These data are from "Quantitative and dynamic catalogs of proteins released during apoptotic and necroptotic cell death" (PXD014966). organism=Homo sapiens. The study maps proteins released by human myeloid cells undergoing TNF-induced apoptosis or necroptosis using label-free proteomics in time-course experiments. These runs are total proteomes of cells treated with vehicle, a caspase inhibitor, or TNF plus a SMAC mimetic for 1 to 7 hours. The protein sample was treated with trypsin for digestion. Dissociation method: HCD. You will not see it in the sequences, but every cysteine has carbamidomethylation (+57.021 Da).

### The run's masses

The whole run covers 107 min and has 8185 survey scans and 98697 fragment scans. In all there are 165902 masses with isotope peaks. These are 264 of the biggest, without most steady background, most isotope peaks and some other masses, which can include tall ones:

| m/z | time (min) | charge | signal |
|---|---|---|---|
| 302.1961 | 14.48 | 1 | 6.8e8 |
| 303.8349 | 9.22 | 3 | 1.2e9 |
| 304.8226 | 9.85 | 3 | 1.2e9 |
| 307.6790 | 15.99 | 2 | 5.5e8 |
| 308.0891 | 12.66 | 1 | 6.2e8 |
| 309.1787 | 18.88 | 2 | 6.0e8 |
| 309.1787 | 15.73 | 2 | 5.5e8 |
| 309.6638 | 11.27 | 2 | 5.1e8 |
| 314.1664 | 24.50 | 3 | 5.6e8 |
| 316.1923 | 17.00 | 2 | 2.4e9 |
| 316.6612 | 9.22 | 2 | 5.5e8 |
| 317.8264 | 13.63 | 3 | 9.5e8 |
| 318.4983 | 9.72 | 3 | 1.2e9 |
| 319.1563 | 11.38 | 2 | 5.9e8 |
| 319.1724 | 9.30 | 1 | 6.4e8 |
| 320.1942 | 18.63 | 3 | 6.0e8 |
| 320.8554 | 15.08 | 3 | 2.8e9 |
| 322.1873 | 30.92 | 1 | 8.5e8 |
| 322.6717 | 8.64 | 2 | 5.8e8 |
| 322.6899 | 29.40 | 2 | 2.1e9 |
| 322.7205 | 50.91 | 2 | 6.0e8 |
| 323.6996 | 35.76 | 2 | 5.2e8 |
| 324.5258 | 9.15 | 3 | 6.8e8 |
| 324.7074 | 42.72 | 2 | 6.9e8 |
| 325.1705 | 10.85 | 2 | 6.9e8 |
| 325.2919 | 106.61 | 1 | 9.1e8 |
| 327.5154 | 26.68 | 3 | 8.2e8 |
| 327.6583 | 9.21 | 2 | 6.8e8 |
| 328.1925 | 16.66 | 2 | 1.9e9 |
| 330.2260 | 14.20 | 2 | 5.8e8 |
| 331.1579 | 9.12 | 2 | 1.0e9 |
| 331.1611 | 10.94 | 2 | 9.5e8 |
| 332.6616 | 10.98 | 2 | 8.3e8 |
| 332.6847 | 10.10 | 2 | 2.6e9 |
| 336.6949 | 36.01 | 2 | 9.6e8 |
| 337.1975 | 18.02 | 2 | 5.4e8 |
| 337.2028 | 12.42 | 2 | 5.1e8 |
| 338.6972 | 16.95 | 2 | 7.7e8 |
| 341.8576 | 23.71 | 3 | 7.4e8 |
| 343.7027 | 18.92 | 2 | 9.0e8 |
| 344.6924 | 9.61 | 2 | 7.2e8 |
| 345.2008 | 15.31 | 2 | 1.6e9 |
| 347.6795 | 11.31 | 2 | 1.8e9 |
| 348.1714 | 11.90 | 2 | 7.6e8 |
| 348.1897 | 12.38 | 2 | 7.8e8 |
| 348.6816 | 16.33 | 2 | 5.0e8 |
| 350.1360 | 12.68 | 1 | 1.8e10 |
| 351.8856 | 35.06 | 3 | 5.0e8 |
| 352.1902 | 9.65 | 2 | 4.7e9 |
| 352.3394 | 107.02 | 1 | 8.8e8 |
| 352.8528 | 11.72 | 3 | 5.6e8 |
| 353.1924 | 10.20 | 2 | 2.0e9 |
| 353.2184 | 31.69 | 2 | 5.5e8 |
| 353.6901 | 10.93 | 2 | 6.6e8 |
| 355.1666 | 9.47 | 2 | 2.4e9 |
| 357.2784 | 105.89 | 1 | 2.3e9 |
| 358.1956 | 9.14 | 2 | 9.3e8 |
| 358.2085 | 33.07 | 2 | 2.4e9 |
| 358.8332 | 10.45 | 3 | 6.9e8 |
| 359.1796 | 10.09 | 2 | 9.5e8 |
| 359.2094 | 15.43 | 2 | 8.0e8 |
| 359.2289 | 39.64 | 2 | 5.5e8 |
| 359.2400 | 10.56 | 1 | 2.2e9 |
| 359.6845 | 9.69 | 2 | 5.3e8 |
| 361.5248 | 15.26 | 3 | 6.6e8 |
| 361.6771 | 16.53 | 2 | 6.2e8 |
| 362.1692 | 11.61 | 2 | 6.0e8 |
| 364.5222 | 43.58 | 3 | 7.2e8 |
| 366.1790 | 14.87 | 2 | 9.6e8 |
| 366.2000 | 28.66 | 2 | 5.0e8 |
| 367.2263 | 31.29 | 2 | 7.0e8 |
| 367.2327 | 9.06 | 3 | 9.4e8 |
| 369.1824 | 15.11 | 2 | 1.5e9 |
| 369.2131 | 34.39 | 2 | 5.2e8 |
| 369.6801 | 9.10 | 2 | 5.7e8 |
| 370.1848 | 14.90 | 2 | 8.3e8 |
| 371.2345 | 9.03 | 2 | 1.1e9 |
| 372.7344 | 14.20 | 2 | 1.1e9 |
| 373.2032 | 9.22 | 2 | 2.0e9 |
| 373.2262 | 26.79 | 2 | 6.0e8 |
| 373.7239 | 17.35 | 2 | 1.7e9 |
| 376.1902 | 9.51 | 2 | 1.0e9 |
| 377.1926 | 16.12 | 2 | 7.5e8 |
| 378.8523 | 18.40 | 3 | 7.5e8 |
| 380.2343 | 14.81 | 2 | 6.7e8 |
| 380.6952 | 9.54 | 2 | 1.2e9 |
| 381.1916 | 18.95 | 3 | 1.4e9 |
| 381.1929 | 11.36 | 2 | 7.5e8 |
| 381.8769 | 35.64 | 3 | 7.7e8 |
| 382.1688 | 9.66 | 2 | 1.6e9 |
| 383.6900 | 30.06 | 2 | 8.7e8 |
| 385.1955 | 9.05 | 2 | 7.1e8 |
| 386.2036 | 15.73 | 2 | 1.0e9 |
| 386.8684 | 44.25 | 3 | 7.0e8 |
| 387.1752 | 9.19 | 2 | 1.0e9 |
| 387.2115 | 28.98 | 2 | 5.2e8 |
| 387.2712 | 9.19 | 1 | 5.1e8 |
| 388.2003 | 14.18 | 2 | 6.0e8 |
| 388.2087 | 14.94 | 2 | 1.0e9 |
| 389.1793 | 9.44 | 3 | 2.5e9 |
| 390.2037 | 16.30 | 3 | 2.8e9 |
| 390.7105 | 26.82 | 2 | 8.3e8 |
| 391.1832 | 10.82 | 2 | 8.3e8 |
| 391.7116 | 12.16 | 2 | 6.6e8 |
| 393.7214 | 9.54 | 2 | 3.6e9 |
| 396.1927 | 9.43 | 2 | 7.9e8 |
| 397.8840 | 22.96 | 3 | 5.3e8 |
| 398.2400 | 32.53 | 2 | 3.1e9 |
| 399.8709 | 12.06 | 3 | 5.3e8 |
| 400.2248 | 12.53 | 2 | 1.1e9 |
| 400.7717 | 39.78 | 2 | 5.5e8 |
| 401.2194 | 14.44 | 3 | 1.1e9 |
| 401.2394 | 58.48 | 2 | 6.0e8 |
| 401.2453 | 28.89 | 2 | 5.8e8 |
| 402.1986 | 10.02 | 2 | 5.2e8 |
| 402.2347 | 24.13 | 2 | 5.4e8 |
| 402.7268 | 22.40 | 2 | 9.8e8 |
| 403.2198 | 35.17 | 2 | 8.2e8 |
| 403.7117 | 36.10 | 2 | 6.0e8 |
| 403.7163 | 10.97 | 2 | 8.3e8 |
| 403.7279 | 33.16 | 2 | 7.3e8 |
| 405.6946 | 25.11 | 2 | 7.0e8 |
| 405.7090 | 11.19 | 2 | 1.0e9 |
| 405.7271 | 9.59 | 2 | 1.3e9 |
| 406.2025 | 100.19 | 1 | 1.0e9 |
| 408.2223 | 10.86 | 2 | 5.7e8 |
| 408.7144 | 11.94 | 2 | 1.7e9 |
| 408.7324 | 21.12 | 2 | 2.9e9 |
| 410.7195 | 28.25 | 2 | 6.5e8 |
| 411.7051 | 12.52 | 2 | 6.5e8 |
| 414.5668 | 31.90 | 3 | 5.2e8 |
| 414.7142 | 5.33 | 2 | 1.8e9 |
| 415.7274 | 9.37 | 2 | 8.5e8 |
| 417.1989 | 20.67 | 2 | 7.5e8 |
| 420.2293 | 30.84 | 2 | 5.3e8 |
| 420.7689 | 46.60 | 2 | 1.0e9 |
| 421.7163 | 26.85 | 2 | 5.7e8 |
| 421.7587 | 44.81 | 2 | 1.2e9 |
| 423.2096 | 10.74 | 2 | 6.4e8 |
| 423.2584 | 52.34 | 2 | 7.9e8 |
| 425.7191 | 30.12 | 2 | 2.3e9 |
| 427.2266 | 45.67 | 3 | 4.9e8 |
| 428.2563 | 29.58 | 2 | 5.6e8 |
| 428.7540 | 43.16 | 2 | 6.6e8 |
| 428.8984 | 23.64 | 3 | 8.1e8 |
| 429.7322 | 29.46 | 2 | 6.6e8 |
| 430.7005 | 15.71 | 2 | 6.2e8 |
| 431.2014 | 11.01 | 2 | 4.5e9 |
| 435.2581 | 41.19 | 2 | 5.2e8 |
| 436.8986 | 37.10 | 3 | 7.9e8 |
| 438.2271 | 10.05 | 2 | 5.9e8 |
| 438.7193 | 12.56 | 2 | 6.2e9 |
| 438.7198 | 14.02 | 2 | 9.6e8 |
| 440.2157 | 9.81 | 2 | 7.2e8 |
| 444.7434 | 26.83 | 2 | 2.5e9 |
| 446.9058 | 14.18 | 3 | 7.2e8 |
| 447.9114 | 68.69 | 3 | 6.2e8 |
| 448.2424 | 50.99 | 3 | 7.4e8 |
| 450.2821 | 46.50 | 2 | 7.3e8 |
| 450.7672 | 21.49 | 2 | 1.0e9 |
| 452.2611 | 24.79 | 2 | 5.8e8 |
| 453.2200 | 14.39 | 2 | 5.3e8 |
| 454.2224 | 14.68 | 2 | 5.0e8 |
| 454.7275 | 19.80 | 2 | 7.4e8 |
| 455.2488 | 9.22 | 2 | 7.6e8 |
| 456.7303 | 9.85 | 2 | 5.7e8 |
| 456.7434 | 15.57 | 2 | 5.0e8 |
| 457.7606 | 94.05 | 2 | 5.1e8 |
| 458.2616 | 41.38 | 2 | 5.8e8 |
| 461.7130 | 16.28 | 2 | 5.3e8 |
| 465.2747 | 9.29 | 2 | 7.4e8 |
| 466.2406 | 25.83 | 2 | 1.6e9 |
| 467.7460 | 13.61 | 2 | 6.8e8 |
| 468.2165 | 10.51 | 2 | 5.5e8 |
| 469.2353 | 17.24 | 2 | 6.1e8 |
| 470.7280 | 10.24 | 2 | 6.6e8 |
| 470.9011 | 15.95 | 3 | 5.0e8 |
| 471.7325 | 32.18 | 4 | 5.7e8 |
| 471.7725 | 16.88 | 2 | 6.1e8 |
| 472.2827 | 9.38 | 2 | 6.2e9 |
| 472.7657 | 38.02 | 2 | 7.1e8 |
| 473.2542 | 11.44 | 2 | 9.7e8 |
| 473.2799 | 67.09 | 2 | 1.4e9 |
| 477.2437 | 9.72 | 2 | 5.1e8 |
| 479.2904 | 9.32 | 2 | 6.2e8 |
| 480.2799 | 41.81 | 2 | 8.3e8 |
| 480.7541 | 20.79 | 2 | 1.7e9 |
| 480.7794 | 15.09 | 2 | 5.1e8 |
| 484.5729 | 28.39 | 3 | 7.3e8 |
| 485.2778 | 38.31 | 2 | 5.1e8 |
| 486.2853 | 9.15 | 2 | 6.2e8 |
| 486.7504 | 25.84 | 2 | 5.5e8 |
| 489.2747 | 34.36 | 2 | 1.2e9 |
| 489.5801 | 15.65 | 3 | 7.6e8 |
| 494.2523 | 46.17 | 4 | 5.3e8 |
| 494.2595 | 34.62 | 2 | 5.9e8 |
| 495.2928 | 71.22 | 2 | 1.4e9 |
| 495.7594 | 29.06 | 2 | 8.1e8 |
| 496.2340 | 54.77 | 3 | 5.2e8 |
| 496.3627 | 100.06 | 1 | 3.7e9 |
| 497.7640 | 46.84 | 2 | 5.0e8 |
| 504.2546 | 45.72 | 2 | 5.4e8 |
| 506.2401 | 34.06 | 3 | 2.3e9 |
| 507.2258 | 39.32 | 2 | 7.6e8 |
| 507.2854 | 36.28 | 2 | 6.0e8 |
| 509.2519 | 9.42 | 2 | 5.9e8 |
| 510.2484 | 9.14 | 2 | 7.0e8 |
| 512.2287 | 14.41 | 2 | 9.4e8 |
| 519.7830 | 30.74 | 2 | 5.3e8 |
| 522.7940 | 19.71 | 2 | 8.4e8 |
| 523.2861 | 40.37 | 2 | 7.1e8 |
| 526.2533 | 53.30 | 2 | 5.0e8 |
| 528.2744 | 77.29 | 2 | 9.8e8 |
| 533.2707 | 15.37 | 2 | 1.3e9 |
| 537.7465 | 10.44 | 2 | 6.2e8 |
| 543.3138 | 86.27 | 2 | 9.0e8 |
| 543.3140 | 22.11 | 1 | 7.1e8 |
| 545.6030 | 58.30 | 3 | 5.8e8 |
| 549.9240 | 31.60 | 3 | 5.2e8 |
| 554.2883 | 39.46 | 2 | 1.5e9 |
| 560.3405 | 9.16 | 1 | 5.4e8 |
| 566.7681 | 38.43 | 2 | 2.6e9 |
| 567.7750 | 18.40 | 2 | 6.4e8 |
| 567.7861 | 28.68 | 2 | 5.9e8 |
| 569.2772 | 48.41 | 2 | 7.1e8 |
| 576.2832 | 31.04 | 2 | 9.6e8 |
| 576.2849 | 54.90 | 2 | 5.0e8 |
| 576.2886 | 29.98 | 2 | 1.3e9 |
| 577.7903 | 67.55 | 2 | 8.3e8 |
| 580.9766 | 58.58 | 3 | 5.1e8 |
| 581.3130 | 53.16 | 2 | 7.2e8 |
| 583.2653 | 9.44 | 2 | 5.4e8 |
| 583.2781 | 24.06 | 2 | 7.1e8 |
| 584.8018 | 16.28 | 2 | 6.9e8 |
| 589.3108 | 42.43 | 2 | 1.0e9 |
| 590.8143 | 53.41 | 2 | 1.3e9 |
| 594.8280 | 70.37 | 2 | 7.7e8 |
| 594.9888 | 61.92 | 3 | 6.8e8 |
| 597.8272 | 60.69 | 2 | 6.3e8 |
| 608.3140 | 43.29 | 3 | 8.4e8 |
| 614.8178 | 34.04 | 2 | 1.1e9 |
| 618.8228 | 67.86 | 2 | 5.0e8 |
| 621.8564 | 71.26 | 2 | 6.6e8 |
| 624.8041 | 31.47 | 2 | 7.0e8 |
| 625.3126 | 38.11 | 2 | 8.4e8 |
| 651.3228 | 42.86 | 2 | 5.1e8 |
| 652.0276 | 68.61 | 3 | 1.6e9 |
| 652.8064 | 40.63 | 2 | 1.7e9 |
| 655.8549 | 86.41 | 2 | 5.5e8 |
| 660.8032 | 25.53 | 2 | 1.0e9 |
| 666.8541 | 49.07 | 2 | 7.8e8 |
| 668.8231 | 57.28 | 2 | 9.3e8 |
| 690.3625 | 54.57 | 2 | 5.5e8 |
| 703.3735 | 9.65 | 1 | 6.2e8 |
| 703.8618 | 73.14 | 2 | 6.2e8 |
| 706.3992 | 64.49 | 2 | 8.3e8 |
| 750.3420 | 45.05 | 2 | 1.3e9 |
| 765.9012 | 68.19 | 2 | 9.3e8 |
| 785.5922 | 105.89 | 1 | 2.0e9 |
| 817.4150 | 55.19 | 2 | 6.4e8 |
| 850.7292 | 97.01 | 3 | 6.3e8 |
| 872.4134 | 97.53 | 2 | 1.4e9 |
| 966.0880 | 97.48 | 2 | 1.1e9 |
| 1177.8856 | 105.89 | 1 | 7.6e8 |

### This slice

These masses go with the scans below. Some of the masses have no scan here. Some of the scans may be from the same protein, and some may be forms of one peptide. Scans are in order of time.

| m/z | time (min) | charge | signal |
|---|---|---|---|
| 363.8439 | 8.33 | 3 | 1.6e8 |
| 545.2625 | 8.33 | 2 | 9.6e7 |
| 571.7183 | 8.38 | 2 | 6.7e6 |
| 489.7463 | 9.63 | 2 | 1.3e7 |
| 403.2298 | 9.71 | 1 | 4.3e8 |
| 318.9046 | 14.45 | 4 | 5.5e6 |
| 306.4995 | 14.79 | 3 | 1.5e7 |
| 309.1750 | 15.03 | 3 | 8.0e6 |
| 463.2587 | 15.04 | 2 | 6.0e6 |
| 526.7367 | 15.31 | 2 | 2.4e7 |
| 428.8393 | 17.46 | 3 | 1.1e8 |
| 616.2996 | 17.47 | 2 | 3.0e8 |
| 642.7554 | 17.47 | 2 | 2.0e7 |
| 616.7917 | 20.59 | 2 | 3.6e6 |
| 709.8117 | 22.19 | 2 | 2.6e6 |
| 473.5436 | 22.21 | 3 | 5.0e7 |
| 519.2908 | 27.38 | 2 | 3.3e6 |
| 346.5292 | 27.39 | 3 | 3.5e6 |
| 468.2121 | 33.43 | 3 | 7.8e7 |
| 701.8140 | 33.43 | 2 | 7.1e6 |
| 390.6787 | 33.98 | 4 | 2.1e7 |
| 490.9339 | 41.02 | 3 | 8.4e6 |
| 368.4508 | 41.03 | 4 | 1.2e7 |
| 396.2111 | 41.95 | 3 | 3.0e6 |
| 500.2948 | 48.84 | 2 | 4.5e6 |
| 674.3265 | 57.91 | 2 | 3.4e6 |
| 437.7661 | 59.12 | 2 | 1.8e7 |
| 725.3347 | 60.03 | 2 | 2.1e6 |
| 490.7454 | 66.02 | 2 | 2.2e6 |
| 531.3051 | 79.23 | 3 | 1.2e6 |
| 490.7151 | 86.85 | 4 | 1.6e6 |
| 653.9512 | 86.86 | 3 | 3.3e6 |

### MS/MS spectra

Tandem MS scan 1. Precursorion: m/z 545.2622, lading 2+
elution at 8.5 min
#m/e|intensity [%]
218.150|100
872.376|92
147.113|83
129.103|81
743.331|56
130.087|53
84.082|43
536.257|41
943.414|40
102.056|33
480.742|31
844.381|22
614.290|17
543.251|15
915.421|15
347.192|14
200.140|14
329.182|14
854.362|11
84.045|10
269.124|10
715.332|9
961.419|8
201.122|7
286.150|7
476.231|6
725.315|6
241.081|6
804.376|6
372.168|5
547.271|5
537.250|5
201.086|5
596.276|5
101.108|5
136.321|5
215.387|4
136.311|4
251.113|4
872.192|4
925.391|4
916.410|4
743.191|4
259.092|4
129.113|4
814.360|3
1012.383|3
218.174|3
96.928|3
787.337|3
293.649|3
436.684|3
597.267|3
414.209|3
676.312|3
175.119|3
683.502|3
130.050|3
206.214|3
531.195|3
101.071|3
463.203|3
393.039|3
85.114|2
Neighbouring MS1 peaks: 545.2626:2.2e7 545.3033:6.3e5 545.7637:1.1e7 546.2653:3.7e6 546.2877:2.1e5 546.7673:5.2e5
Candidate: ERQEAEEAK (near certain)
Source protein: Moesin (MSN, P26038)
Identified fragments:
y1+: 147.113
y2+: 218.150
y3+: 347.192
y4+: 476.231
y5+: 547.271
y6+: 676.312
y7+: 804.376
y8++: 480.742
b2+: 286.150
b3+: 414.209
b4+: 543.251
b5+: 614.290
b6+: 743.331
b6++: 372.168
b7+: 872.376
b7++: 436.684
b8+: 943.414
y1-H2O+: 129.103
y1-NH3+: 130.087
y2-H2O+: 200.140
y2-NH3+: 201.122
y3-H2O+: 329.182
y7-NH3+: 787.337
b2-NH3+: 269.124
b5-H2O+: 596.276
b5-NH3+: 597.267
b6-H2O+: 725.315
b7-H2O+: 854.362
b8-H2O+: 925.391
b8-H2O++: 463.203
a1+: 102.056
a6+: 715.332
a7+: 844.381
a8+: 915.421
prec-H2O++: 536.257
internal EA: 201.086
internal EE-H2O: 241.081
internal EE: 259.092
E-H2O immonium: 84.045
K-NH3 immonium: 84.082
Q immonium: 101.071
K immonium: 101.108
R immonium: 129.113

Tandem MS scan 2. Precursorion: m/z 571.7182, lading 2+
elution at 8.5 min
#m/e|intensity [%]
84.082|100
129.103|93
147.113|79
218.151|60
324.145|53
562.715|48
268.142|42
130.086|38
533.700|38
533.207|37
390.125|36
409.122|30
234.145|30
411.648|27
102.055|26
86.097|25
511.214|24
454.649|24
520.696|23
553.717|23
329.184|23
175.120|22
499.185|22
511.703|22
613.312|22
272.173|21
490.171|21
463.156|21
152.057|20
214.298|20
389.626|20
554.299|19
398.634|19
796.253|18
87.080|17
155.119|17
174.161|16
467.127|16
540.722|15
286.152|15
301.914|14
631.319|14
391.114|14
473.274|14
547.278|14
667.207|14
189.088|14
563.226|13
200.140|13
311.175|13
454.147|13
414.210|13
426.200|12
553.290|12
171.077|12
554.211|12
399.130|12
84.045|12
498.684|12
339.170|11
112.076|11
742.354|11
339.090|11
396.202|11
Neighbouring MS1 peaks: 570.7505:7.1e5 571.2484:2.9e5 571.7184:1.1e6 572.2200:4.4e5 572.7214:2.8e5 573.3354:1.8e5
Against scan 1, the neutral mass is about 52.91 Da heavier. Shared peaks include that scan's b2+, b3+, y1+, y2+ and y5+. Moved by the same mass: that scan's b5+ to 667.207, b6+ to 796.253.
Candidate: ERQEAEEAK plus an iron(III) ion in place of three protons (+52.911 Da), site not determined (very likely)
Source protein: Moesin (MSN, P26038)
Identified fragments:
y1+: 147.113
y2+: 218.151
y5+: 547.278
b2+: 286.152
b3+: 414.210
b5+: 667.207
b6+: 796.253
y1-H2O+: 129.103
y1-NH3+: 130.086
y2-H2O+: 200.140
y3-H2O+: 329.184
y8-NH3++: 498.684
b2-H2O+: 268.142
b3-H2O+: 396.202
b6-H2O++: 389.626
b7-H2O++: 454.147
a1+: 102.055
prec-H2O++: 562.715
E-H2O immonium: 84.045
K-NH3 immonium: 84.082

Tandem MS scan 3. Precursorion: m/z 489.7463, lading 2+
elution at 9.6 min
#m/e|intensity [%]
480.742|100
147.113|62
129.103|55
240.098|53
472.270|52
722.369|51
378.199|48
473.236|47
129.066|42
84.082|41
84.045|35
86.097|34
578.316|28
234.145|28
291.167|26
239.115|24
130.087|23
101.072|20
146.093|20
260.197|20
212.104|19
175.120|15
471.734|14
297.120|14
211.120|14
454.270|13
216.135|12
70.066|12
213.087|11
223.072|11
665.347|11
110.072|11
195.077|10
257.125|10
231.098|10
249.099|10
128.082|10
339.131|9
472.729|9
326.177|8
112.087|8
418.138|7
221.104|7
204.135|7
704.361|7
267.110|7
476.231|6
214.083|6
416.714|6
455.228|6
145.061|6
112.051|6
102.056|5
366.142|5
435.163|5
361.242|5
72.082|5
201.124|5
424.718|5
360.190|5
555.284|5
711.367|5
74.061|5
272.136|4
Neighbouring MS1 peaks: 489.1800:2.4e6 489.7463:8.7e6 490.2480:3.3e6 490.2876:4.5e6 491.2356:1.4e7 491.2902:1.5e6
Candidate: QQGSSLSGSK (near certain)
Source protein: ARF GTPase-activating protein GIT2 (GIT2, Q14161)
Identified fragments:
y1+: 147.113
y2+: 234.145
y3+: 291.167
y4+: 378.199
y6+: 578.316
y7+: 665.347
y8+: 722.369
b2+: 257.125
y1-H2O+: 129.103
y1-NH3+: 130.087
y2-H2O+: 216.135
y4-H2O+: 360.190
y8-H2O+: 704.361
y9-H2O++: 416.714
b2-H2O+: 239.115
b2-NH3+: 240.098
b3-NH3+: 297.120
a1+: 101.072
prec-H2O++: 480.742
internal GS: 145.061
internal SL: 201.124
Q-NH3 immonium: 84.045
K-NH3 immonium: 84.082
L/I immonium: 86.097

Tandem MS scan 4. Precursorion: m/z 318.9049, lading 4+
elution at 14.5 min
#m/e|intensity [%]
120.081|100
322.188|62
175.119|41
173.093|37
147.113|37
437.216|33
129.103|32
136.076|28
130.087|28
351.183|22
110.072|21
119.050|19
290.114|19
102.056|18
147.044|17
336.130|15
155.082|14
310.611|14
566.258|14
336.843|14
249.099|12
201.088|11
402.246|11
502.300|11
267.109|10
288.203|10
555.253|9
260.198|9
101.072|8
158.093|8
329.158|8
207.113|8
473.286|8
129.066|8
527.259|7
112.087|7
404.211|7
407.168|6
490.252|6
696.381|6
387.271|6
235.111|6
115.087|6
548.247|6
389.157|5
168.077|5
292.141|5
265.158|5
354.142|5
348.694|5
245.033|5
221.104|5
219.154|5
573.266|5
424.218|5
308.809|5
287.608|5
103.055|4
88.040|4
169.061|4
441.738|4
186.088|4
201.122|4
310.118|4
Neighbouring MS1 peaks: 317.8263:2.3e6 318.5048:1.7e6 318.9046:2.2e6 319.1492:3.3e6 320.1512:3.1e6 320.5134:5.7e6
Candidate: EHSAFGDRPEK (near certain)
Source protein: Protein transport protein Sec16A (SEC16A, O15027)
Identified fragments:
y1+: 147.113
y4++: 265.158
y6++: 351.183
b2+: 267.109
b3+: 354.142
y1-H2O+: 129.103
y1-NH3+: 130.087
b2-H2O+: 249.099
b3-H2O+: 336.130
b4-H2O+: 407.168
a1+: 102.056
internal GDR: 329.158
D immonium: 88.040
H immonium: 110.072
R-NH3 immonium: 112.087
F immonium: 120.081

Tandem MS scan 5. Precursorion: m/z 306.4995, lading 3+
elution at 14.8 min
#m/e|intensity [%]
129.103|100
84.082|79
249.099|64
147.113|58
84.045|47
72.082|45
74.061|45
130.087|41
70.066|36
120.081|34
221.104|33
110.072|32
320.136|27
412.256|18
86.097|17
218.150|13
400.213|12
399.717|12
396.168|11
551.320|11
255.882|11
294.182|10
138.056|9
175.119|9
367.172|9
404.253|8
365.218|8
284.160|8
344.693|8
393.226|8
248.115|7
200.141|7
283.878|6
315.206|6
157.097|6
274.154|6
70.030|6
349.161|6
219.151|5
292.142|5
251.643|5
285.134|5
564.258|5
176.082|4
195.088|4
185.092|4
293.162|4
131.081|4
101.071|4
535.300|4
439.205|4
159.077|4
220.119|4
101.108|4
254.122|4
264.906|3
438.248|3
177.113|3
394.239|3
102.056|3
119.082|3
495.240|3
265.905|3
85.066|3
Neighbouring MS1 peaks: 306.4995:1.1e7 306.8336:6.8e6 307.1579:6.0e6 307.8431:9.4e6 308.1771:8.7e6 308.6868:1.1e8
Candidate: TQHFVSAK (near certain)
Source protein: Tissue alpha-L-fucosidase (FUCA1, P04066)
Identified fragments:
y1+: 147.113
y1++: 74.061
y2+: 218.150
y4+: 404.253
y5+: 551.320
y6++: 344.693
b3+: 367.172
y1-H2O+: 129.103
y1-NH3+: 130.087
y2-H2O+: 200.141
y7-H2O++: 399.717
y7-NH3++: 400.213
b3-H2O+: 349.161
V immonium: 72.082
Q-NH3 immonium: 84.045
K-NH3 immonium: 84.082
Q immonium: 101.071
K immonium: 101.108
H immonium: 110.072
F immonium: 120.081

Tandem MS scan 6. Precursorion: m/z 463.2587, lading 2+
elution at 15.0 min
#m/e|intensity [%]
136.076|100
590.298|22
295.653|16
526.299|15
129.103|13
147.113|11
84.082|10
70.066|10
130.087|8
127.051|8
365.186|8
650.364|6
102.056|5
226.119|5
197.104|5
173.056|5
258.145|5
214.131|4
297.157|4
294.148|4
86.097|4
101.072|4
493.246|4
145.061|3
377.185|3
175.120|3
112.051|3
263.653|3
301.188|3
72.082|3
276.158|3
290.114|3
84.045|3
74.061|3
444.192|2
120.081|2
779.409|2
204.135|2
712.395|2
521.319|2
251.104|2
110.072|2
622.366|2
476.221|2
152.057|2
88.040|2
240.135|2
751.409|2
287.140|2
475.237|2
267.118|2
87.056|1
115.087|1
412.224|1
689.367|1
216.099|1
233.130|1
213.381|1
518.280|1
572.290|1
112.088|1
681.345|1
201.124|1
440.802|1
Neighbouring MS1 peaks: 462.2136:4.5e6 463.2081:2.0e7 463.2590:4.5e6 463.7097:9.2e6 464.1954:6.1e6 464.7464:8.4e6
Candidate: GRPPLEEK (very likely)
Source protein: Pleckstrin homology domain-containing family A member 2 (PLEKHA2, Q9HB19)
Identified fragments:
y1+: 147.113
y2+: 276.158
y4+: 518.280
y6+: 712.395
b2+: 214.131
b5+: 521.319
b6+: 650.364
b7+: 779.409
y1-H2O+: 129.103
y1-NH3+: 130.087
y2-H2O+: 258.145
b2-NH3+: 197.104
a6+: 622.366
a7+: 751.409
P immonium: 70.066
E-H2O immonium: 84.045
K-NH3 immonium: 84.082
L/I immonium: 86.097
E immonium: 102.056
R-NH3 immonium: 112.088

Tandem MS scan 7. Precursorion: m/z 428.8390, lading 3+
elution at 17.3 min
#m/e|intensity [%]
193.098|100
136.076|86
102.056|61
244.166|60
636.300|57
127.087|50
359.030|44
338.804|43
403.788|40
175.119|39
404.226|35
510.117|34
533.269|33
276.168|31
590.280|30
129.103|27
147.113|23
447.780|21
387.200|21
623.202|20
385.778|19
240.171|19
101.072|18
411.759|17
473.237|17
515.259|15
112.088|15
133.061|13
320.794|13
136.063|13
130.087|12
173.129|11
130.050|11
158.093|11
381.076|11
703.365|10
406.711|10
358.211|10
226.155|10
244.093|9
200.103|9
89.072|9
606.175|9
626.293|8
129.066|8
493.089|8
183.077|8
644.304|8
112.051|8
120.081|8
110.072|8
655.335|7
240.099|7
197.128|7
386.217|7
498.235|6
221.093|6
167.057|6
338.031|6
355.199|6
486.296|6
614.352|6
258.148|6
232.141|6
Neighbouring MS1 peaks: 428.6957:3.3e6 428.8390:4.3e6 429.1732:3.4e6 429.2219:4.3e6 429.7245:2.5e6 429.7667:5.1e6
Candidate: AQQELEEQTR with an iron(III) ion in place of three protons (+52.911 Da); the site is not settled (very likely)
Source protein: Moesin (MSN, P26038)
Identified fragments:
y1+: 175.119
y2+: 276.168
y3+: 404.226
y4+: 533.269
b2+: 200.103
b4+: 510.117
b5+: 623.202
y1-NH3+: 158.093
y3-H2O+: 386.217
y3-NH3+: 387.200
y4-H2O+: 515.259
y5-H2O+: 644.304
b2-NH3+: 183.077
b4-NH3+: 493.089
b5-NH3+: 606.175
Q immonium: 101.072
E immonium: 102.056
R-NH3 immonium: 112.088

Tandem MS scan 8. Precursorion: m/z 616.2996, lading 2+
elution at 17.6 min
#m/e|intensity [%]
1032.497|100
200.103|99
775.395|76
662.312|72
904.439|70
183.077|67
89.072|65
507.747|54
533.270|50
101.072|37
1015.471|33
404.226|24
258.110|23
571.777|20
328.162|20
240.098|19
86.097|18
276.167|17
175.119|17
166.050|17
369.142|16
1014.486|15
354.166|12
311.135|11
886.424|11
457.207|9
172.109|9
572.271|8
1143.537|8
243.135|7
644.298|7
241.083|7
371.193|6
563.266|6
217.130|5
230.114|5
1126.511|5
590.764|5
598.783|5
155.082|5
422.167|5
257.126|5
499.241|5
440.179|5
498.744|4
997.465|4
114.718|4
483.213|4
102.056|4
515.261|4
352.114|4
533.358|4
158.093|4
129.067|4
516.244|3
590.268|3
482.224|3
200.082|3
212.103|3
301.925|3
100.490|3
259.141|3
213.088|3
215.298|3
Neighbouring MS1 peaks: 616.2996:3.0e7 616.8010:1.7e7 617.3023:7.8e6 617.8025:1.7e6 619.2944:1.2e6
Relative to scan 7, this peptide measures about 52.91 Da lighter. The peaks in common include scan 7's b2+, y1+, y2+, y3+ and y4+. Moved by the same mass: that scan's b4+ to 457.207.
Candidate: AQQELEEQTR (near certain)
Source protein: Moesin (MSN, P26038)
Identified fragments:
y1+: 175.119
y2+: 276.167
y3+: 404.226
y4+: 533.270
y5+: 662.312
y6+: 775.395
y7+: 904.439
y8+: 1032.497
b2+: 200.103
b3+: 328.162
b4+: 457.207
y1-NH3+: 158.093
y2-NH3+: 259.141
y4-H2O+: 515.261
y4-NH3+: 516.244
y5-H2O+: 644.298
y7-H2O+: 886.424
y8-H2O+: 1014.486
y8-NH3+: 1015.471
y8-H2O++: 507.747
y9-NH3+: 1143.537
y9-H2O++: 571.777
y9-NH3++: 572.271
b2-NH3+: 183.077
b3-NH3+: 311.135
b4-NH3+: 440.179
a2+: 172.109
internal QT-H2O: 212.103
internal QT: 230.114
internal QE-H2O: 240.098
internal EL: 243.135
internal QQ: 257.126
internal QE: 258.110
internal QEL: 371.193
L/I immonium: 86.097
Q immonium: 101.072
E immonium: 102.056

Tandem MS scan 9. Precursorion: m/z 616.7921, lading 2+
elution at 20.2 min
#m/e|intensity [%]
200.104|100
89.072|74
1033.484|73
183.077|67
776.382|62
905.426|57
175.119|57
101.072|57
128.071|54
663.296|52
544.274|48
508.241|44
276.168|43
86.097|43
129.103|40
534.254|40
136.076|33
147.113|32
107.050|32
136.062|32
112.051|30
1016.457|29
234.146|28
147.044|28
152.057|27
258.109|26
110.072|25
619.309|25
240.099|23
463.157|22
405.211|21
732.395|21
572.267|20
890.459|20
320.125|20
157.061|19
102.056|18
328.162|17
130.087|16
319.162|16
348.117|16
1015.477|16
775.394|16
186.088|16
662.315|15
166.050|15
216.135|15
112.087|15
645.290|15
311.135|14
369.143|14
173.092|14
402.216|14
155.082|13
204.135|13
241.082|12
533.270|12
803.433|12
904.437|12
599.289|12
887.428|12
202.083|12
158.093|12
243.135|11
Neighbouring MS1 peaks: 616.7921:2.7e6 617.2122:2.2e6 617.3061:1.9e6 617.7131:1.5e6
Relative to scan 8, this peptide measures about 0.98 Da heavier. Shared peaks include that scan's b2+, b3+, y1+ and y2+. Moved by the same mass: that scan's y3+ to 405.211, y4+ to 534.254, y5+ to 663.296, y6+ to 776.382, y7+ to 905.426.
Candidate: AQQELEEQ[Deamidated]TR (near certain)
Source protein: Moesin (MSN, P26038)
Identified fragments:
y1+: 175.119
y2+: 276.168
y3+: 405.211
y4+: 534.254
y5+: 663.296
y6+: 776.382
y7+: 905.426
y8+: 1033.484
b2+: 200.104
b3+: 328.162
y1-NH3+: 158.093
y5-H2O+: 645.290
y8-H2O+: 1015.477
y8-NH3+: 1016.457
y8-H2O++: 508.241
y9-H2O++: 572.267
b2-NH3+: 183.077
b3-NH3+: 311.135
internal QE-H2O: 240.099
internal EL: 243.135
internal QE: 258.109
L/I immonium: 86.097
Q immonium: 101.072
E immonium: 102.056
R-NH3 immonium: 112.087

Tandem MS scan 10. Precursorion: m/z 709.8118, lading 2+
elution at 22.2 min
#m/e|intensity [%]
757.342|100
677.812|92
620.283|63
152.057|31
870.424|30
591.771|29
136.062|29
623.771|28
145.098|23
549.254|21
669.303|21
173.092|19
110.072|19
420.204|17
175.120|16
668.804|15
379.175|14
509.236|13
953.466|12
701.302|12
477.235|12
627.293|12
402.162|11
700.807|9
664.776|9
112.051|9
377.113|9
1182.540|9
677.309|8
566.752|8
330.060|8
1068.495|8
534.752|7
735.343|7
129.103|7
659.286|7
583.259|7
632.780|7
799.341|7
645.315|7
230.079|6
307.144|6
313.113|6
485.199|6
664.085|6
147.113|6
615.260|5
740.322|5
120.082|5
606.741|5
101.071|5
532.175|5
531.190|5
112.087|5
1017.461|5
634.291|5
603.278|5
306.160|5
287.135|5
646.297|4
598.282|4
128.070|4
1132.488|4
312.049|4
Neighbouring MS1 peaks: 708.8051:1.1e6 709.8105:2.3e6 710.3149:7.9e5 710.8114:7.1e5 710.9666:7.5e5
Candidate: TANDM[Oxidation]IHAENMR (near certain)
Source protein: Moesin (MSN, P26038)
Identified fragments:
y1+: 175.120
y2+: 306.160
y3+: 420.204
y5+: 620.283
y6+: 757.342
y6++: 379.175
y7+: 870.424
y8+: 1017.461
y8++: 509.236
y9+: 1132.488
y9++: 566.752
y10++: 623.771
y11++: 659.286
b2+: 173.092
b3+: 287.135
b4+: 402.162
b7+: 799.341
y6-NH3+: 740.322
y8-CH4SO+: 953.466
y8-CH4SO++: 477.235
y9-CH4SO+: 1068.495
y9-CH4SO++: 534.752
y10-CH4SO+: 1182.540
y10-CH4SO++: 591.771
y10-NH3++: 615.260
y11-CH4SO++: 627.293
b5-CH4SO+: 485.199
b5-H2O+: 531.190
b5-NH3+: 532.175
b6-CH4SO+: 598.282
b7-CH4SO+: 735.343
a2+: 145.098
prec-CH4SO++: 677.812
prec-H2O++: 700.807
prec-NH3++: 701.302
internal ND: 230.079
internal NDM[Oxidation]: 377.113
H immonium: 110.072
R-NH3 immonium: 112.087

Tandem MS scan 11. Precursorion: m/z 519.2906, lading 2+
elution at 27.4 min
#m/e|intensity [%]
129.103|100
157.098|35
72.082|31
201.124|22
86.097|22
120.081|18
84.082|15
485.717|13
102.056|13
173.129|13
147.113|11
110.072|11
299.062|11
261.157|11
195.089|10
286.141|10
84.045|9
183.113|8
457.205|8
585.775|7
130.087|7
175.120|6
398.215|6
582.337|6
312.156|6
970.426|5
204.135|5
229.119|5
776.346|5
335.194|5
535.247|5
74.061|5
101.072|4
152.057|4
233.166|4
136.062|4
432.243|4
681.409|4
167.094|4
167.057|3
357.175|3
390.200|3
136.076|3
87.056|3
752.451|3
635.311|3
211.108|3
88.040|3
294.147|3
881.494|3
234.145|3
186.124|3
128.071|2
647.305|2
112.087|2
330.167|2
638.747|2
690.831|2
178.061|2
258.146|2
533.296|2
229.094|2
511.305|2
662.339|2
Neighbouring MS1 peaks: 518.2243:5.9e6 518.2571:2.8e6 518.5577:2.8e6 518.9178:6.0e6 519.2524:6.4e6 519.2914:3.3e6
Candidate: GVEAVAIHGGK (near certain)
Source protein: Probable ATP-dependent RNA helicase DDX41 (DDX41, Q9UJV9)
Identified fragments:
y1+: 147.113
y2+: 204.135
y3+: 261.157
y4+: 398.215
y5+: 511.305
y6+: 582.337
y7+: 681.409
y8+: 752.451
y9+: 881.494
b2+: 157.098
b3+: 286.141
b4+: 357.175
y1-NH3+: 130.087
y2-H2O+: 186.124
y9-H2O++: 432.243
a2+: 129.103
a3+: 258.146
internal HG-CO: 167.094
internal HG: 195.089
internal VE-CO: 201.124
internal VE-H2O: 211.108
internal VE: 229.119
V immonium: 72.082
E-H2O immonium: 84.045
K-NH3 immonium: 84.082
L/I immonium: 86.097
E immonium: 102.056
H immonium: 110.072
Probable co-eluting peptide: GVEVTVGHEQEEGGK, 3+, precursor 518.92. Ions: y4+ 390.200, y6+ 647.305, y7+ 776.346, y9+ 970.426

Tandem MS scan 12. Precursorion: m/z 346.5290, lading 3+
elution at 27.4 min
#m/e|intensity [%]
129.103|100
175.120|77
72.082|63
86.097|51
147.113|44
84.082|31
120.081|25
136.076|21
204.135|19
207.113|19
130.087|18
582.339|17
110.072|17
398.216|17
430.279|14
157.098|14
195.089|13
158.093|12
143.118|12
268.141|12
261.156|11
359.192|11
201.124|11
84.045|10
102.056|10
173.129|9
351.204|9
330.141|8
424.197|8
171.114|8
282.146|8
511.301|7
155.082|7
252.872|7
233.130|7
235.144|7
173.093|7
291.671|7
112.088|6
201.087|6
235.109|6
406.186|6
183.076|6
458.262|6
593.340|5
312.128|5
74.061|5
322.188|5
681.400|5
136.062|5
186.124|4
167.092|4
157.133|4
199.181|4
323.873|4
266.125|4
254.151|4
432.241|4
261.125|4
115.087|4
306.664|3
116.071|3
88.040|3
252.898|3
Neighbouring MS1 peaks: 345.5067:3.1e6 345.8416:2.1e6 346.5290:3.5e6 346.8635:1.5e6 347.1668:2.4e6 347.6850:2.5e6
The same neutral mass as scan 11, in a different charge state and at about the same time. Shared peaks include that scan's b2+, y1+, y2+, y3+, y4+, y5+, y6+ and y7+.
Candidate: GVEAVAIHGGK (near certain)
Source protein: Probable ATP-dependent RNA helicase DDX41 (DDX41, Q9UJV9)
Identified fragments:
y1+: 147.113
y1++: 74.061
y2+: 204.135
y3+: 261.156
y4+: 398.216
y5+: 511.301
y6+: 582.339
y6++: 291.671
y7+: 681.400
b2+: 157.098
y1-NH3+: 130.087
y2-H2O+: 186.124
y9-H2O++: 432.241
a2+: 129.103
internal AV-CO: 143.118
internal HG-CO: 167.092
internal AV: 171.114
internal EA-CO: 173.093
internal EA-H2O: 183.076
internal HG: 195.089
internal EA: 201.087
internal AIH: 322.188
V immonium: 72.082
E-H2O immonium: 84.045
K-NH3 immonium: 84.082
L/I immonium: 86.097
E immonium: 102.056
H immonium: 110.072

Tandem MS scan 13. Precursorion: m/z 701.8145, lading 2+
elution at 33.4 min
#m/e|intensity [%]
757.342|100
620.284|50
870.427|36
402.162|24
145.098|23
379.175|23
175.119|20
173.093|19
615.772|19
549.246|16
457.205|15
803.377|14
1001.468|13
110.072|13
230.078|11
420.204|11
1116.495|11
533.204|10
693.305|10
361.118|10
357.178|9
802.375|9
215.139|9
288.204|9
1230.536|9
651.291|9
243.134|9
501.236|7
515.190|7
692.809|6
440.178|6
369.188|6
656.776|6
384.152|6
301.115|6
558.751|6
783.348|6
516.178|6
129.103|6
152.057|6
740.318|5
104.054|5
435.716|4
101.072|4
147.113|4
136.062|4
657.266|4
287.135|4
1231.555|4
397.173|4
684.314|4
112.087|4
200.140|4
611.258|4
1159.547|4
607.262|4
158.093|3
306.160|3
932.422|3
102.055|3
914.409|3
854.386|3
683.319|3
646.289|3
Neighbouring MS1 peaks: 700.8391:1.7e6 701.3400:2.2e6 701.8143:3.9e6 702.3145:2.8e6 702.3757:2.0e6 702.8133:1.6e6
Against scan 10, the neutral mass is about 15.99 Da lighter. Shared peaks include scan 10's b4+, y1+, y2+, y3+, y5+, y6+, y6++ and y7+. Shifted by that mass, divided by the ion's charge: scan 10's b7+ to 783.348, y8+ to 1001.468, y8++ to 501.236, y9+ to 1116.495, y9++ to 558.751.
Candidate: TANDMIHAENMR (near certain)
Source protein: Moesin (MSN, P26038)
Identified fragments:
y1+: 175.119
y2+: 306.160
y3+: 420.204
y4+: 549.246
y5+: 620.284
y6+: 757.342
y6++: 379.175
y7+: 870.427
y7++: 435.716
y8+: 1001.468
y8++: 501.236
y9+: 1116.495
y9++: 558.751
y10+: 1230.536
y10++: 615.772
y11++: 651.291
b2+: 173.093
b3+: 287.135
b4+: 402.162
b5+: 533.204
b6+: 646.289
b7+: 783.348
b8+: 854.386
y1-NH3+: 158.093
y6-NH3+: 740.318
y10-NH3++: 607.262
b4-H2O+: 384.152
b5-H2O+: 515.190
b5-NH3+: 516.178
a2+: 145.098
prec-H2O++: 692.809
prec-NH3++: 693.305
internal ND: 230.078
internal AND: 301.115
internal NDM: 361.118
E immonium: 102.055
M immonium: 104.054
H immonium: 110.072
R-NH3 immonium: 112.087

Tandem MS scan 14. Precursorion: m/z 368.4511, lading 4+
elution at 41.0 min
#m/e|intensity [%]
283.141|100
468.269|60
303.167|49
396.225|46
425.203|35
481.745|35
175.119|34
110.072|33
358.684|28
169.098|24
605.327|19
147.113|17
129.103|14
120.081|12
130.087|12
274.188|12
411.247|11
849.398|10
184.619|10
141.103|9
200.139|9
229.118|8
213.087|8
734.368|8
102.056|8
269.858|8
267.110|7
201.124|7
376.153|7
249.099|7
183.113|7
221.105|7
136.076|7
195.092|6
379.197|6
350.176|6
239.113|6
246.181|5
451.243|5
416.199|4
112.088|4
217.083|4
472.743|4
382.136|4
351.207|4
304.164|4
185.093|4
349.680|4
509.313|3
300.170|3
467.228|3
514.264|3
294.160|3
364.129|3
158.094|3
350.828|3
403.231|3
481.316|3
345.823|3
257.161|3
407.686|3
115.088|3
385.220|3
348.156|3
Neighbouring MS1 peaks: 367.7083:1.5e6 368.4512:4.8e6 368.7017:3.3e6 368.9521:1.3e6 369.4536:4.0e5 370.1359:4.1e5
Candidate: PANILLDEHGHVR (near certain)
Source protein: Beta-adrenergic receptor kinase 1 (GRK2, P25098)
Identified fragments:
y1+: 175.119
y2+: 274.188
y3+: 411.247
y4+: 468.269
y5+: 605.327
y5++: 303.167
y6+: 734.368
y7+: 849.398
y7++: 425.203
y8++: 481.745
b2+: 169.098
b3+: 283.141
b4+: 396.225
b5+: 509.313
y1-NH3+: 158.094
y2-NH3+: 257.161
y4-NH3+: 451.243
y6-H2O++: 358.684
y7-H2O++: 416.199
y8-H2O++: 472.743
b4-NH3+: 379.197
a2+: 141.103
a5+: 481.316
internal LD-CO: 201.124
internal LD: 229.118
internal EH-CO: 239.113
internal EH-H2O: 249.099
internal EH: 267.110
internal DEH-H2O: 364.129
internal DEH: 382.136
E immonium: 102.056
H immonium: 110.072
R-NH3 immonium: 112.088

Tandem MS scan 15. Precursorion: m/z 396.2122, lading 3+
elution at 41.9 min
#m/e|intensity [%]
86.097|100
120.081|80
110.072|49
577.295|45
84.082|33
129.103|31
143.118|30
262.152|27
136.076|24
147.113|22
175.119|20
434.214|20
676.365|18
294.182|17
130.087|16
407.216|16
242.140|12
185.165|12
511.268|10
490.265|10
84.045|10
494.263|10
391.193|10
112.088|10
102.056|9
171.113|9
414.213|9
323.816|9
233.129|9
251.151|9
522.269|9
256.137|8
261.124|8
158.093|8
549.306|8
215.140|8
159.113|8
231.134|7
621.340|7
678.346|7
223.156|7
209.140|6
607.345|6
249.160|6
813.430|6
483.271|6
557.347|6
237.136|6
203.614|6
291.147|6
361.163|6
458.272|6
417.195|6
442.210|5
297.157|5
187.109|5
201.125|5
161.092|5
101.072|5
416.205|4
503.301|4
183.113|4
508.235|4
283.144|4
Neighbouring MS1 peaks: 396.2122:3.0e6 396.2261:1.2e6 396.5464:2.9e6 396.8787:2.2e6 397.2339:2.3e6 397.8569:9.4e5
Candidate: PYLHVSVESR (near certain)
Source protein: Uncharacterized protein KIAA2013 (KIAA2013, Q8IYS2)
Identified fragments:
y1+: 175.119
y2+: 262.152
y3+: 391.193
y4+: 490.265
y5+: 577.295
y6+: 676.365
y7+: 813.430
y7++: 407.216
b2+: 261.124
b4+: 511.268
b4++: 256.137
y1-NH3+: 158.093
a2+: 233.129
a4+: 483.271
internal VS-CO: 159.113
internal VS: 187.109
internal HV-CO: 209.140
internal LH-CO: 223.156
internal HV: 237.136
internal LH: 251.151
internal YLH: 414.213
E-H2O immonium: 84.045
L/I immonium: 86.097
E immonium: 102.056
H immonium: 110.072
R-NH3 immonium: 112.088
Y immonium: 136.076

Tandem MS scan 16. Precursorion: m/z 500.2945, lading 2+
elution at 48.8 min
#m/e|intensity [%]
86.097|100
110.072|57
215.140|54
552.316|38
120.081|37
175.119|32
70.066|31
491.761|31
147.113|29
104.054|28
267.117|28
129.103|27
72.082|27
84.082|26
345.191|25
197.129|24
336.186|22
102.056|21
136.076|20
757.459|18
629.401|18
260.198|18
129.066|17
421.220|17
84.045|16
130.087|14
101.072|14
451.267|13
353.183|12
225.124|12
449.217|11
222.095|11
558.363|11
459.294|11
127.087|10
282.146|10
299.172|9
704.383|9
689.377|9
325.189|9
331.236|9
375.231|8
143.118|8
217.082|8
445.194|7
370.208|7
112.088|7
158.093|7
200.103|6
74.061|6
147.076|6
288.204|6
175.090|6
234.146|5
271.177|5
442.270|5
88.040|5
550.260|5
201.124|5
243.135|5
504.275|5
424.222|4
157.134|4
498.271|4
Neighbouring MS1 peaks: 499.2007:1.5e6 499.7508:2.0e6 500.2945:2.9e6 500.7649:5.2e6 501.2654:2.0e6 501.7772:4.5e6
Candidate: EIGAAVQALK (near certain)
Source protein: Pleckstrin homology domain-containing family A member 2 (PLEKHA2, Q9HB19)
Identified fragments:
y1+: 147.113
y2+: 260.198
y3+: 331.236
y4+: 459.294
y5+: 558.363
y6+: 629.401
y8+: 757.459
b2+: 243.135
y1-H2O+: 129.103
y1-NH3+: 130.087
y4-NH3+: 442.270
b2-H2O+: 225.124
b3-H2O+: 282.146
b4-H2O+: 353.183
b5-H2O+: 424.222
a1+: 102.056
a2+: 215.140
internal GAA: 200.103
internal AVQ: 299.172
internal AAVQ: 370.208
V immonium: 72.082
E-H2O immonium: 84.045
K-NH3 immonium: 84.082
L/I immonium: 86.097
Q immonium: 101.072

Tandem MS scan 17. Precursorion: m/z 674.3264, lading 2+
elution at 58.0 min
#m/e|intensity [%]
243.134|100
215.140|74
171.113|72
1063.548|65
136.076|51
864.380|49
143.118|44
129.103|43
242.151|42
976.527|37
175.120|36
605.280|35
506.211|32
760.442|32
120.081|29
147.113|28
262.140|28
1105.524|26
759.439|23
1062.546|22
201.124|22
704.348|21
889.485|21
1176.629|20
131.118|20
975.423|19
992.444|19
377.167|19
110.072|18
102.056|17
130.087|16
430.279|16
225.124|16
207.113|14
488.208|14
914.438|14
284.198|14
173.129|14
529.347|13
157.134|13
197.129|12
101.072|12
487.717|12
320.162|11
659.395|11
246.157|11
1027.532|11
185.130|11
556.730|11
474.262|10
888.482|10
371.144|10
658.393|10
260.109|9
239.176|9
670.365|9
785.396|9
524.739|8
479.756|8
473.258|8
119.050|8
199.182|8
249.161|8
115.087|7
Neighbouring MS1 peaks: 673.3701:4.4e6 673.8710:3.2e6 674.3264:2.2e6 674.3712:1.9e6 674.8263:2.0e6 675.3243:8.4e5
Candidate: LQ[Deamidated]IQCVVEDDK (very likely)
Source protein: Elongation factor 1-delta (EEF1D, P29692) (or a close relative)
Identified fragments:
y1+: 147.113
y2+: 262.140
y3+: 377.167
y4+: 506.211
y5+: 605.280
y6+: 704.348
y7+: 864.380
y8+: 992.444
y9+: 1105.524
b2+: 243.134
y1-H2O+: 129.103
y1-NH3+: 130.087
y8-H2O++: 487.717
b2-H2O+: 225.124
a2+: 215.140
Q immonium: 101.072
E immonium: 102.056

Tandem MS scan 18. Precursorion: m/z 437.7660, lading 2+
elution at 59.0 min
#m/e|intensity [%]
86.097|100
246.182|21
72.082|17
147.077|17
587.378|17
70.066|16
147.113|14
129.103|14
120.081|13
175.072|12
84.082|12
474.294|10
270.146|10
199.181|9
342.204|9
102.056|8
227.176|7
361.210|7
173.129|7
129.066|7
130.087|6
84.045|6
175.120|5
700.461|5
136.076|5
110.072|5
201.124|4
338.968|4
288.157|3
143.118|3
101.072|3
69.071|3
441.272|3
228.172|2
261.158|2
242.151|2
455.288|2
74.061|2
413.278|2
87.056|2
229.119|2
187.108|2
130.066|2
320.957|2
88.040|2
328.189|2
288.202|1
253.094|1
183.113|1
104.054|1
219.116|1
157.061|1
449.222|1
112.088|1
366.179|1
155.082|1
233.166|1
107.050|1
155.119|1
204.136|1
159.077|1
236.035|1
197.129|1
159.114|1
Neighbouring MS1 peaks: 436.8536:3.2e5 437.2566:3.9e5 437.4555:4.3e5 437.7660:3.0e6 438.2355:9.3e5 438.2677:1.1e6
Candidate: SSILLDVK (near certain)
Source protein: Elongation factor 1-delta (EEF1D, P29692) (or a close relative)
Identified fragments:
y1+: 147.113
y2+: 246.182
y3+: 361.210
y4+: 474.294
y5+: 587.378
y6+: 700.461
b2+: 175.072
b3+: 288.157
y1-H2O+: 129.103
y1-NH3+: 130.087
y2-H2O+: 228.172
b2-H2O+: 157.061
b3-H2O+: 270.146
a2+: 147.077
internal SI-CO: 173.129
internal SI-H2O: 183.113
internal IL-CO: 199.181
internal SI: 201.124
internal IL: 227.176
internal LD: 229.119
internal LDV: 328.189
internal LLD: 342.204
internal LLDV: 441.272
internal ILLD: 455.288
V immonium: 72.082
K-NH3 immonium: 84.082
L/I immonium: 86.097
D immonium: 88.040

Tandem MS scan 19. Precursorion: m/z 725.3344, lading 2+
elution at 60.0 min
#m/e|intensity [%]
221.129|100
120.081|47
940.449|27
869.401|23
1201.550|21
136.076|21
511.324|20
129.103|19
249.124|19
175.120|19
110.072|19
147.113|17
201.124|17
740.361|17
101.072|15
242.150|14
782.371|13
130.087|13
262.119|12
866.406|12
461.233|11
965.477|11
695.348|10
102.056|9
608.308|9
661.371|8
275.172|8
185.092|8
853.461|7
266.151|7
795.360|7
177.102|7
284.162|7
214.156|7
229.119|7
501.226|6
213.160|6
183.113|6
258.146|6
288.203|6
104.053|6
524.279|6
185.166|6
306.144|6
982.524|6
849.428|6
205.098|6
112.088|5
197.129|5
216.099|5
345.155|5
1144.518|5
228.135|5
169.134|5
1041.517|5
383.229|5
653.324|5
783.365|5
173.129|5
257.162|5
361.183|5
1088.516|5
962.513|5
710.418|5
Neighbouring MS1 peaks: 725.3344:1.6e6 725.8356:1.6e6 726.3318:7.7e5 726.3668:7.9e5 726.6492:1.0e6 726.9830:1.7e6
Candidate: TFGGFASSSFGEQK (near certain)
Source protein: Nuclear pore complex protein Nup214 (NUP214, P35658)
Identified fragments:
y1+: 147.113
y2+: 275.172
y4+: 461.233
y5+: 608.308
y6+: 695.348
y7+: 782.371
y8+: 869.401
y9+: 940.449
y11+: 1144.518
y12+: 1201.550
b2+: 249.124
b3+: 306.144
y1-H2O+: 129.103
y1-NH3+: 130.087
y2-H2O+: 257.162
y2-NH3+: 258.146
b4-H2O+: 345.155
a2+: 221.129
internal FG-CO: 177.102
internal FG: 205.098
internal FGG: 262.119
Q immonium: 101.072
E immonium: 102.056
F immonium: 120.081

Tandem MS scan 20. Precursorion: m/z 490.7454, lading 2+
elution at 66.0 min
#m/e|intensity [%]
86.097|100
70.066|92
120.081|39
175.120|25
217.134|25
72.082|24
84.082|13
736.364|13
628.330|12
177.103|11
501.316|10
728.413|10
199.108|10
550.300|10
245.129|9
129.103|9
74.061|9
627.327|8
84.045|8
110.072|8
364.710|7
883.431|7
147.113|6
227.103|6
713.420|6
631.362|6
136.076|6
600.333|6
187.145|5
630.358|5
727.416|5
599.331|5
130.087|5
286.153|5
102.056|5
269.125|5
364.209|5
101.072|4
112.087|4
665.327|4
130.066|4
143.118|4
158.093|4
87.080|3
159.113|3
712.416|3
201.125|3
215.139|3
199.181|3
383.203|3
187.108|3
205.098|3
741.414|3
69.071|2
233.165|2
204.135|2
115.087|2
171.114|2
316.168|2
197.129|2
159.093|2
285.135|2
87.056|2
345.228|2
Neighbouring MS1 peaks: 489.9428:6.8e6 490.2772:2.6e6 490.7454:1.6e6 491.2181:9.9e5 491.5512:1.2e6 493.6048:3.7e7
Candidate: PFADFIDR (likely)
Source protein: Phospholipase D1 (PLD1, Q13393), if the peptide is right
Identified fragments:
y1+: 175.120
y4+: 550.300
y5+: 665.327
y6+: 736.364
y7+: 883.431
b2+: 245.129
b3+: 316.168
y1-NH3+: 158.093
a2+: 217.134
P immonium: 70.066
L/I immonium: 86.097
R-NH3 immonium: 112.087
F immonium: 120.081

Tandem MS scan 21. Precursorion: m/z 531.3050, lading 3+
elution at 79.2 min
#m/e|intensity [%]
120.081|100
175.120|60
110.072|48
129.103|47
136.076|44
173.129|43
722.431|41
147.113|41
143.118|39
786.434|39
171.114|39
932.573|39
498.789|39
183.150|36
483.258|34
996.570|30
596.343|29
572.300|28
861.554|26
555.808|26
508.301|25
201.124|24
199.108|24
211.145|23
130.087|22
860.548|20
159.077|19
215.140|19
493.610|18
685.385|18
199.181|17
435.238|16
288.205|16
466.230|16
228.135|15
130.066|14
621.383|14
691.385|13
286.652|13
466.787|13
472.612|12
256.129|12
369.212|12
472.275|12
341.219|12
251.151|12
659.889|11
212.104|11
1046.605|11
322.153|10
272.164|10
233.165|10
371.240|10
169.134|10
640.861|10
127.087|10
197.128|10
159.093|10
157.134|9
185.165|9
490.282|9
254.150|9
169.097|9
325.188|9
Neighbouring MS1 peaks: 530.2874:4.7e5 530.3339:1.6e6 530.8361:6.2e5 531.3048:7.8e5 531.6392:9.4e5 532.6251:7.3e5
Candidate: LPTGINPLTLHIM[Oxidation]R (near certain)
Source protein: WD repeat-containing protein 44 (WDR44, Q5JSH3)
Identified fragments:
y1+: 175.120
y2+: 322.153
y3+: 435.238
y4+: 572.300
y4++: 286.652
y5+: 685.385
y6+: 786.434
y8+: 996.570
y8++: 498.789
y9++: 555.808
y11++: 640.861
y12++: 691.385
y13+++: 493.610
b2+: 211.145
b4+: 369.212
b6+: 596.343
y3-CH4SO+: 371.240
y4-CH4SO+: 508.301
y5-CH4SO+: 621.383
y6-CH4SO+: 722.431
y8-CH4SO+: 932.573
y8-CH4SO++: 466.787
y8-NH3++: 490.282
a2+: 183.150
a4+: 341.219
internal PTG: 256.129
internal INP: 325.188
internal PTGIN: 483.258
H immonium: 110.072

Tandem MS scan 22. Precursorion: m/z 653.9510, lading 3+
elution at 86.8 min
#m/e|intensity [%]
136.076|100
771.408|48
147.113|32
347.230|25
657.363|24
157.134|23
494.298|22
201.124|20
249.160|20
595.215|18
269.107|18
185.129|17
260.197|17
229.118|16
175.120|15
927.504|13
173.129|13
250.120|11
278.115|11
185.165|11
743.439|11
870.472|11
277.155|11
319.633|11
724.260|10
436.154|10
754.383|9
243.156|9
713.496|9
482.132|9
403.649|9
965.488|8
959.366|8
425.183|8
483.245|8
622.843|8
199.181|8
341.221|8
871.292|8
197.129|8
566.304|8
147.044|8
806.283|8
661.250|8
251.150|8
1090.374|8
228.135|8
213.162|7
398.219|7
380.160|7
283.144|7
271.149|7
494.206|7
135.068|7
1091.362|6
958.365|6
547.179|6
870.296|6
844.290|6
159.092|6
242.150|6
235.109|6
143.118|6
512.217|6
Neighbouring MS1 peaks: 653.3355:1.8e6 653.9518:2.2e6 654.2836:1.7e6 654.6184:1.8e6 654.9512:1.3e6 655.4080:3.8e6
Candidate: IAQDLEM[Oxidation]YGVNYFSIK plus an iron(III) ion in place of three protons (+52.911 Da), site not determined (very likely)
Source protein: Moesin (MSN, P26038)
Identified fragments:
y1+: 147.113
y2+: 260.197
y3+: 347.230
y4+: 494.298
y5+: 657.363
y6+: 771.408
y7+: 870.472
y8+: 927.504
b2+: 185.129
b7+: 870.296
b9+: 1090.374
y6-NH3+: 754.383
a2+: 157.134
internal SI-CO: 173.129
internal SI: 201.124
internal DL: 229.118
internal FS: 235.109
internal NY-CO: 250.120
internal NY: 278.115
internal NYF: 425.183
internal NYFS: 512.217
Y immonium: 136.076

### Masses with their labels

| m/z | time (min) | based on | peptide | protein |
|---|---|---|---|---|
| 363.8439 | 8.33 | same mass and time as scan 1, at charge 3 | ERQEAEEAK | MSN |
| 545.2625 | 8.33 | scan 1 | ERQEAEEAK | MSN |
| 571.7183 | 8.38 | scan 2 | ERQEAEEAK plus an iron(III) ion in place of three protons (+52.911 Da), site not determined | MSN |
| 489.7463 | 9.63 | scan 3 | QQGSSLSGSK | GIT2 |
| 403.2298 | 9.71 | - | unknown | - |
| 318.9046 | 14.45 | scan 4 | EHSAFGDRPEK | SEC16A |
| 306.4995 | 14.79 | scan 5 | TQHFVSAK | FUCA1 |
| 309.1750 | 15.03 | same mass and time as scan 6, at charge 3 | GRPPLEEK | PLEKHA2 |
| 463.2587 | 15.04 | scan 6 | GRPPLEEK | PLEKHA2 |
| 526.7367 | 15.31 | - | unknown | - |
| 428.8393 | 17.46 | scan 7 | AQQELEEQTR plus an iron(III) ion in place of three protons (+52.911 Da), site not determined | MSN |
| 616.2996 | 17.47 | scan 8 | AQQELEEQTR | MSN |
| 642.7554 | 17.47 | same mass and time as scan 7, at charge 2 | AQQELEEQTR and an iron(III) ion in place of three protons (+52.911 Da), position not fixed by the fragments | MSN |
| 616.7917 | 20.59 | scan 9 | AQQELEEQ[Deamidated]TR | MSN |
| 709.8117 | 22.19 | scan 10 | TANDM[Oxidation]IHAENMR | MSN |
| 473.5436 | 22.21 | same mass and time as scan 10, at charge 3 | TANDM[Oxidation]IHAENMR | MSN |
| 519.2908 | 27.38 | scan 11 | GVEAVAIHGGK | DDX41 |
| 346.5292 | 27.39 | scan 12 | GVEAVAIHGGK | DDX41 |
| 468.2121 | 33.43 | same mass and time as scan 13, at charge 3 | TANDMIHAENMR | MSN |
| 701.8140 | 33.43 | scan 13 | TANDMIHAENMR | MSN |
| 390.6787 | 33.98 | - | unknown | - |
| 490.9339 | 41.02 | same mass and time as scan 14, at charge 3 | PANILLDEHGHVR | GRK2 |
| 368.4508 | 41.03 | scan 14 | PANILLDEHGHVR | GRK2 |
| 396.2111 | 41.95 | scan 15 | PYLHVSVESR | KIAA2013 |
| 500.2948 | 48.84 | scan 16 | EIGAAVQALK | PLEKHA2 |
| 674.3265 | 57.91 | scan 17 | LQ[Deamidated]IQCVVEDDK | EEF1D (or a close relative) |
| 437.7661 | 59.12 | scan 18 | SSILLDVK | EEF1D (or a close relative) |
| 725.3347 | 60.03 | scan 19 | TFGGFASSSFGEQK | NUP214 |
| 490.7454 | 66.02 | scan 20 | PFADFIDR (uncertain) | PLD1, if the peptide is right |
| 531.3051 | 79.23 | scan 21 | LPTGINPLTLHIM[Oxidation]R | WDR44 |
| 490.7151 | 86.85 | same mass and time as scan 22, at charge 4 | IAQDLEM[Oxidation]YGVNYFSIK, carrying an iron(III) ion in place of three protons (+52.911 Da) at an undetermined site | MSN |
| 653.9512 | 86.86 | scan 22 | IAQDLEM[Oxidation]YGVNYFSIK and an iron(III) ion in place of three protons (+52.911 Da), position not fixed by the fragments | MSN |

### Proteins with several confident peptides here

- Scans 1, 2, 7, 8, 9, 10, 13 and 22: 4 peptides of Moesin (MSN, P26038). These scans cover residues 194-209, 361-370, 392-400 and 539-550 of its 577 residues.
- Scans 6 and 16: 2 peptides of Pleckstrin homology domain-containing family A member 2 (PLEKHA2, Q9HB19). These scans cover residues 292-301 and 334-341 of its 425 residues.
- Scans 17 and 18: 2 peptides of Elongation factor 1-delta (EEF1D, P29692). These scans cover residues 196-203 and 243-253 of its 281 residues. Each could also come from a close relative.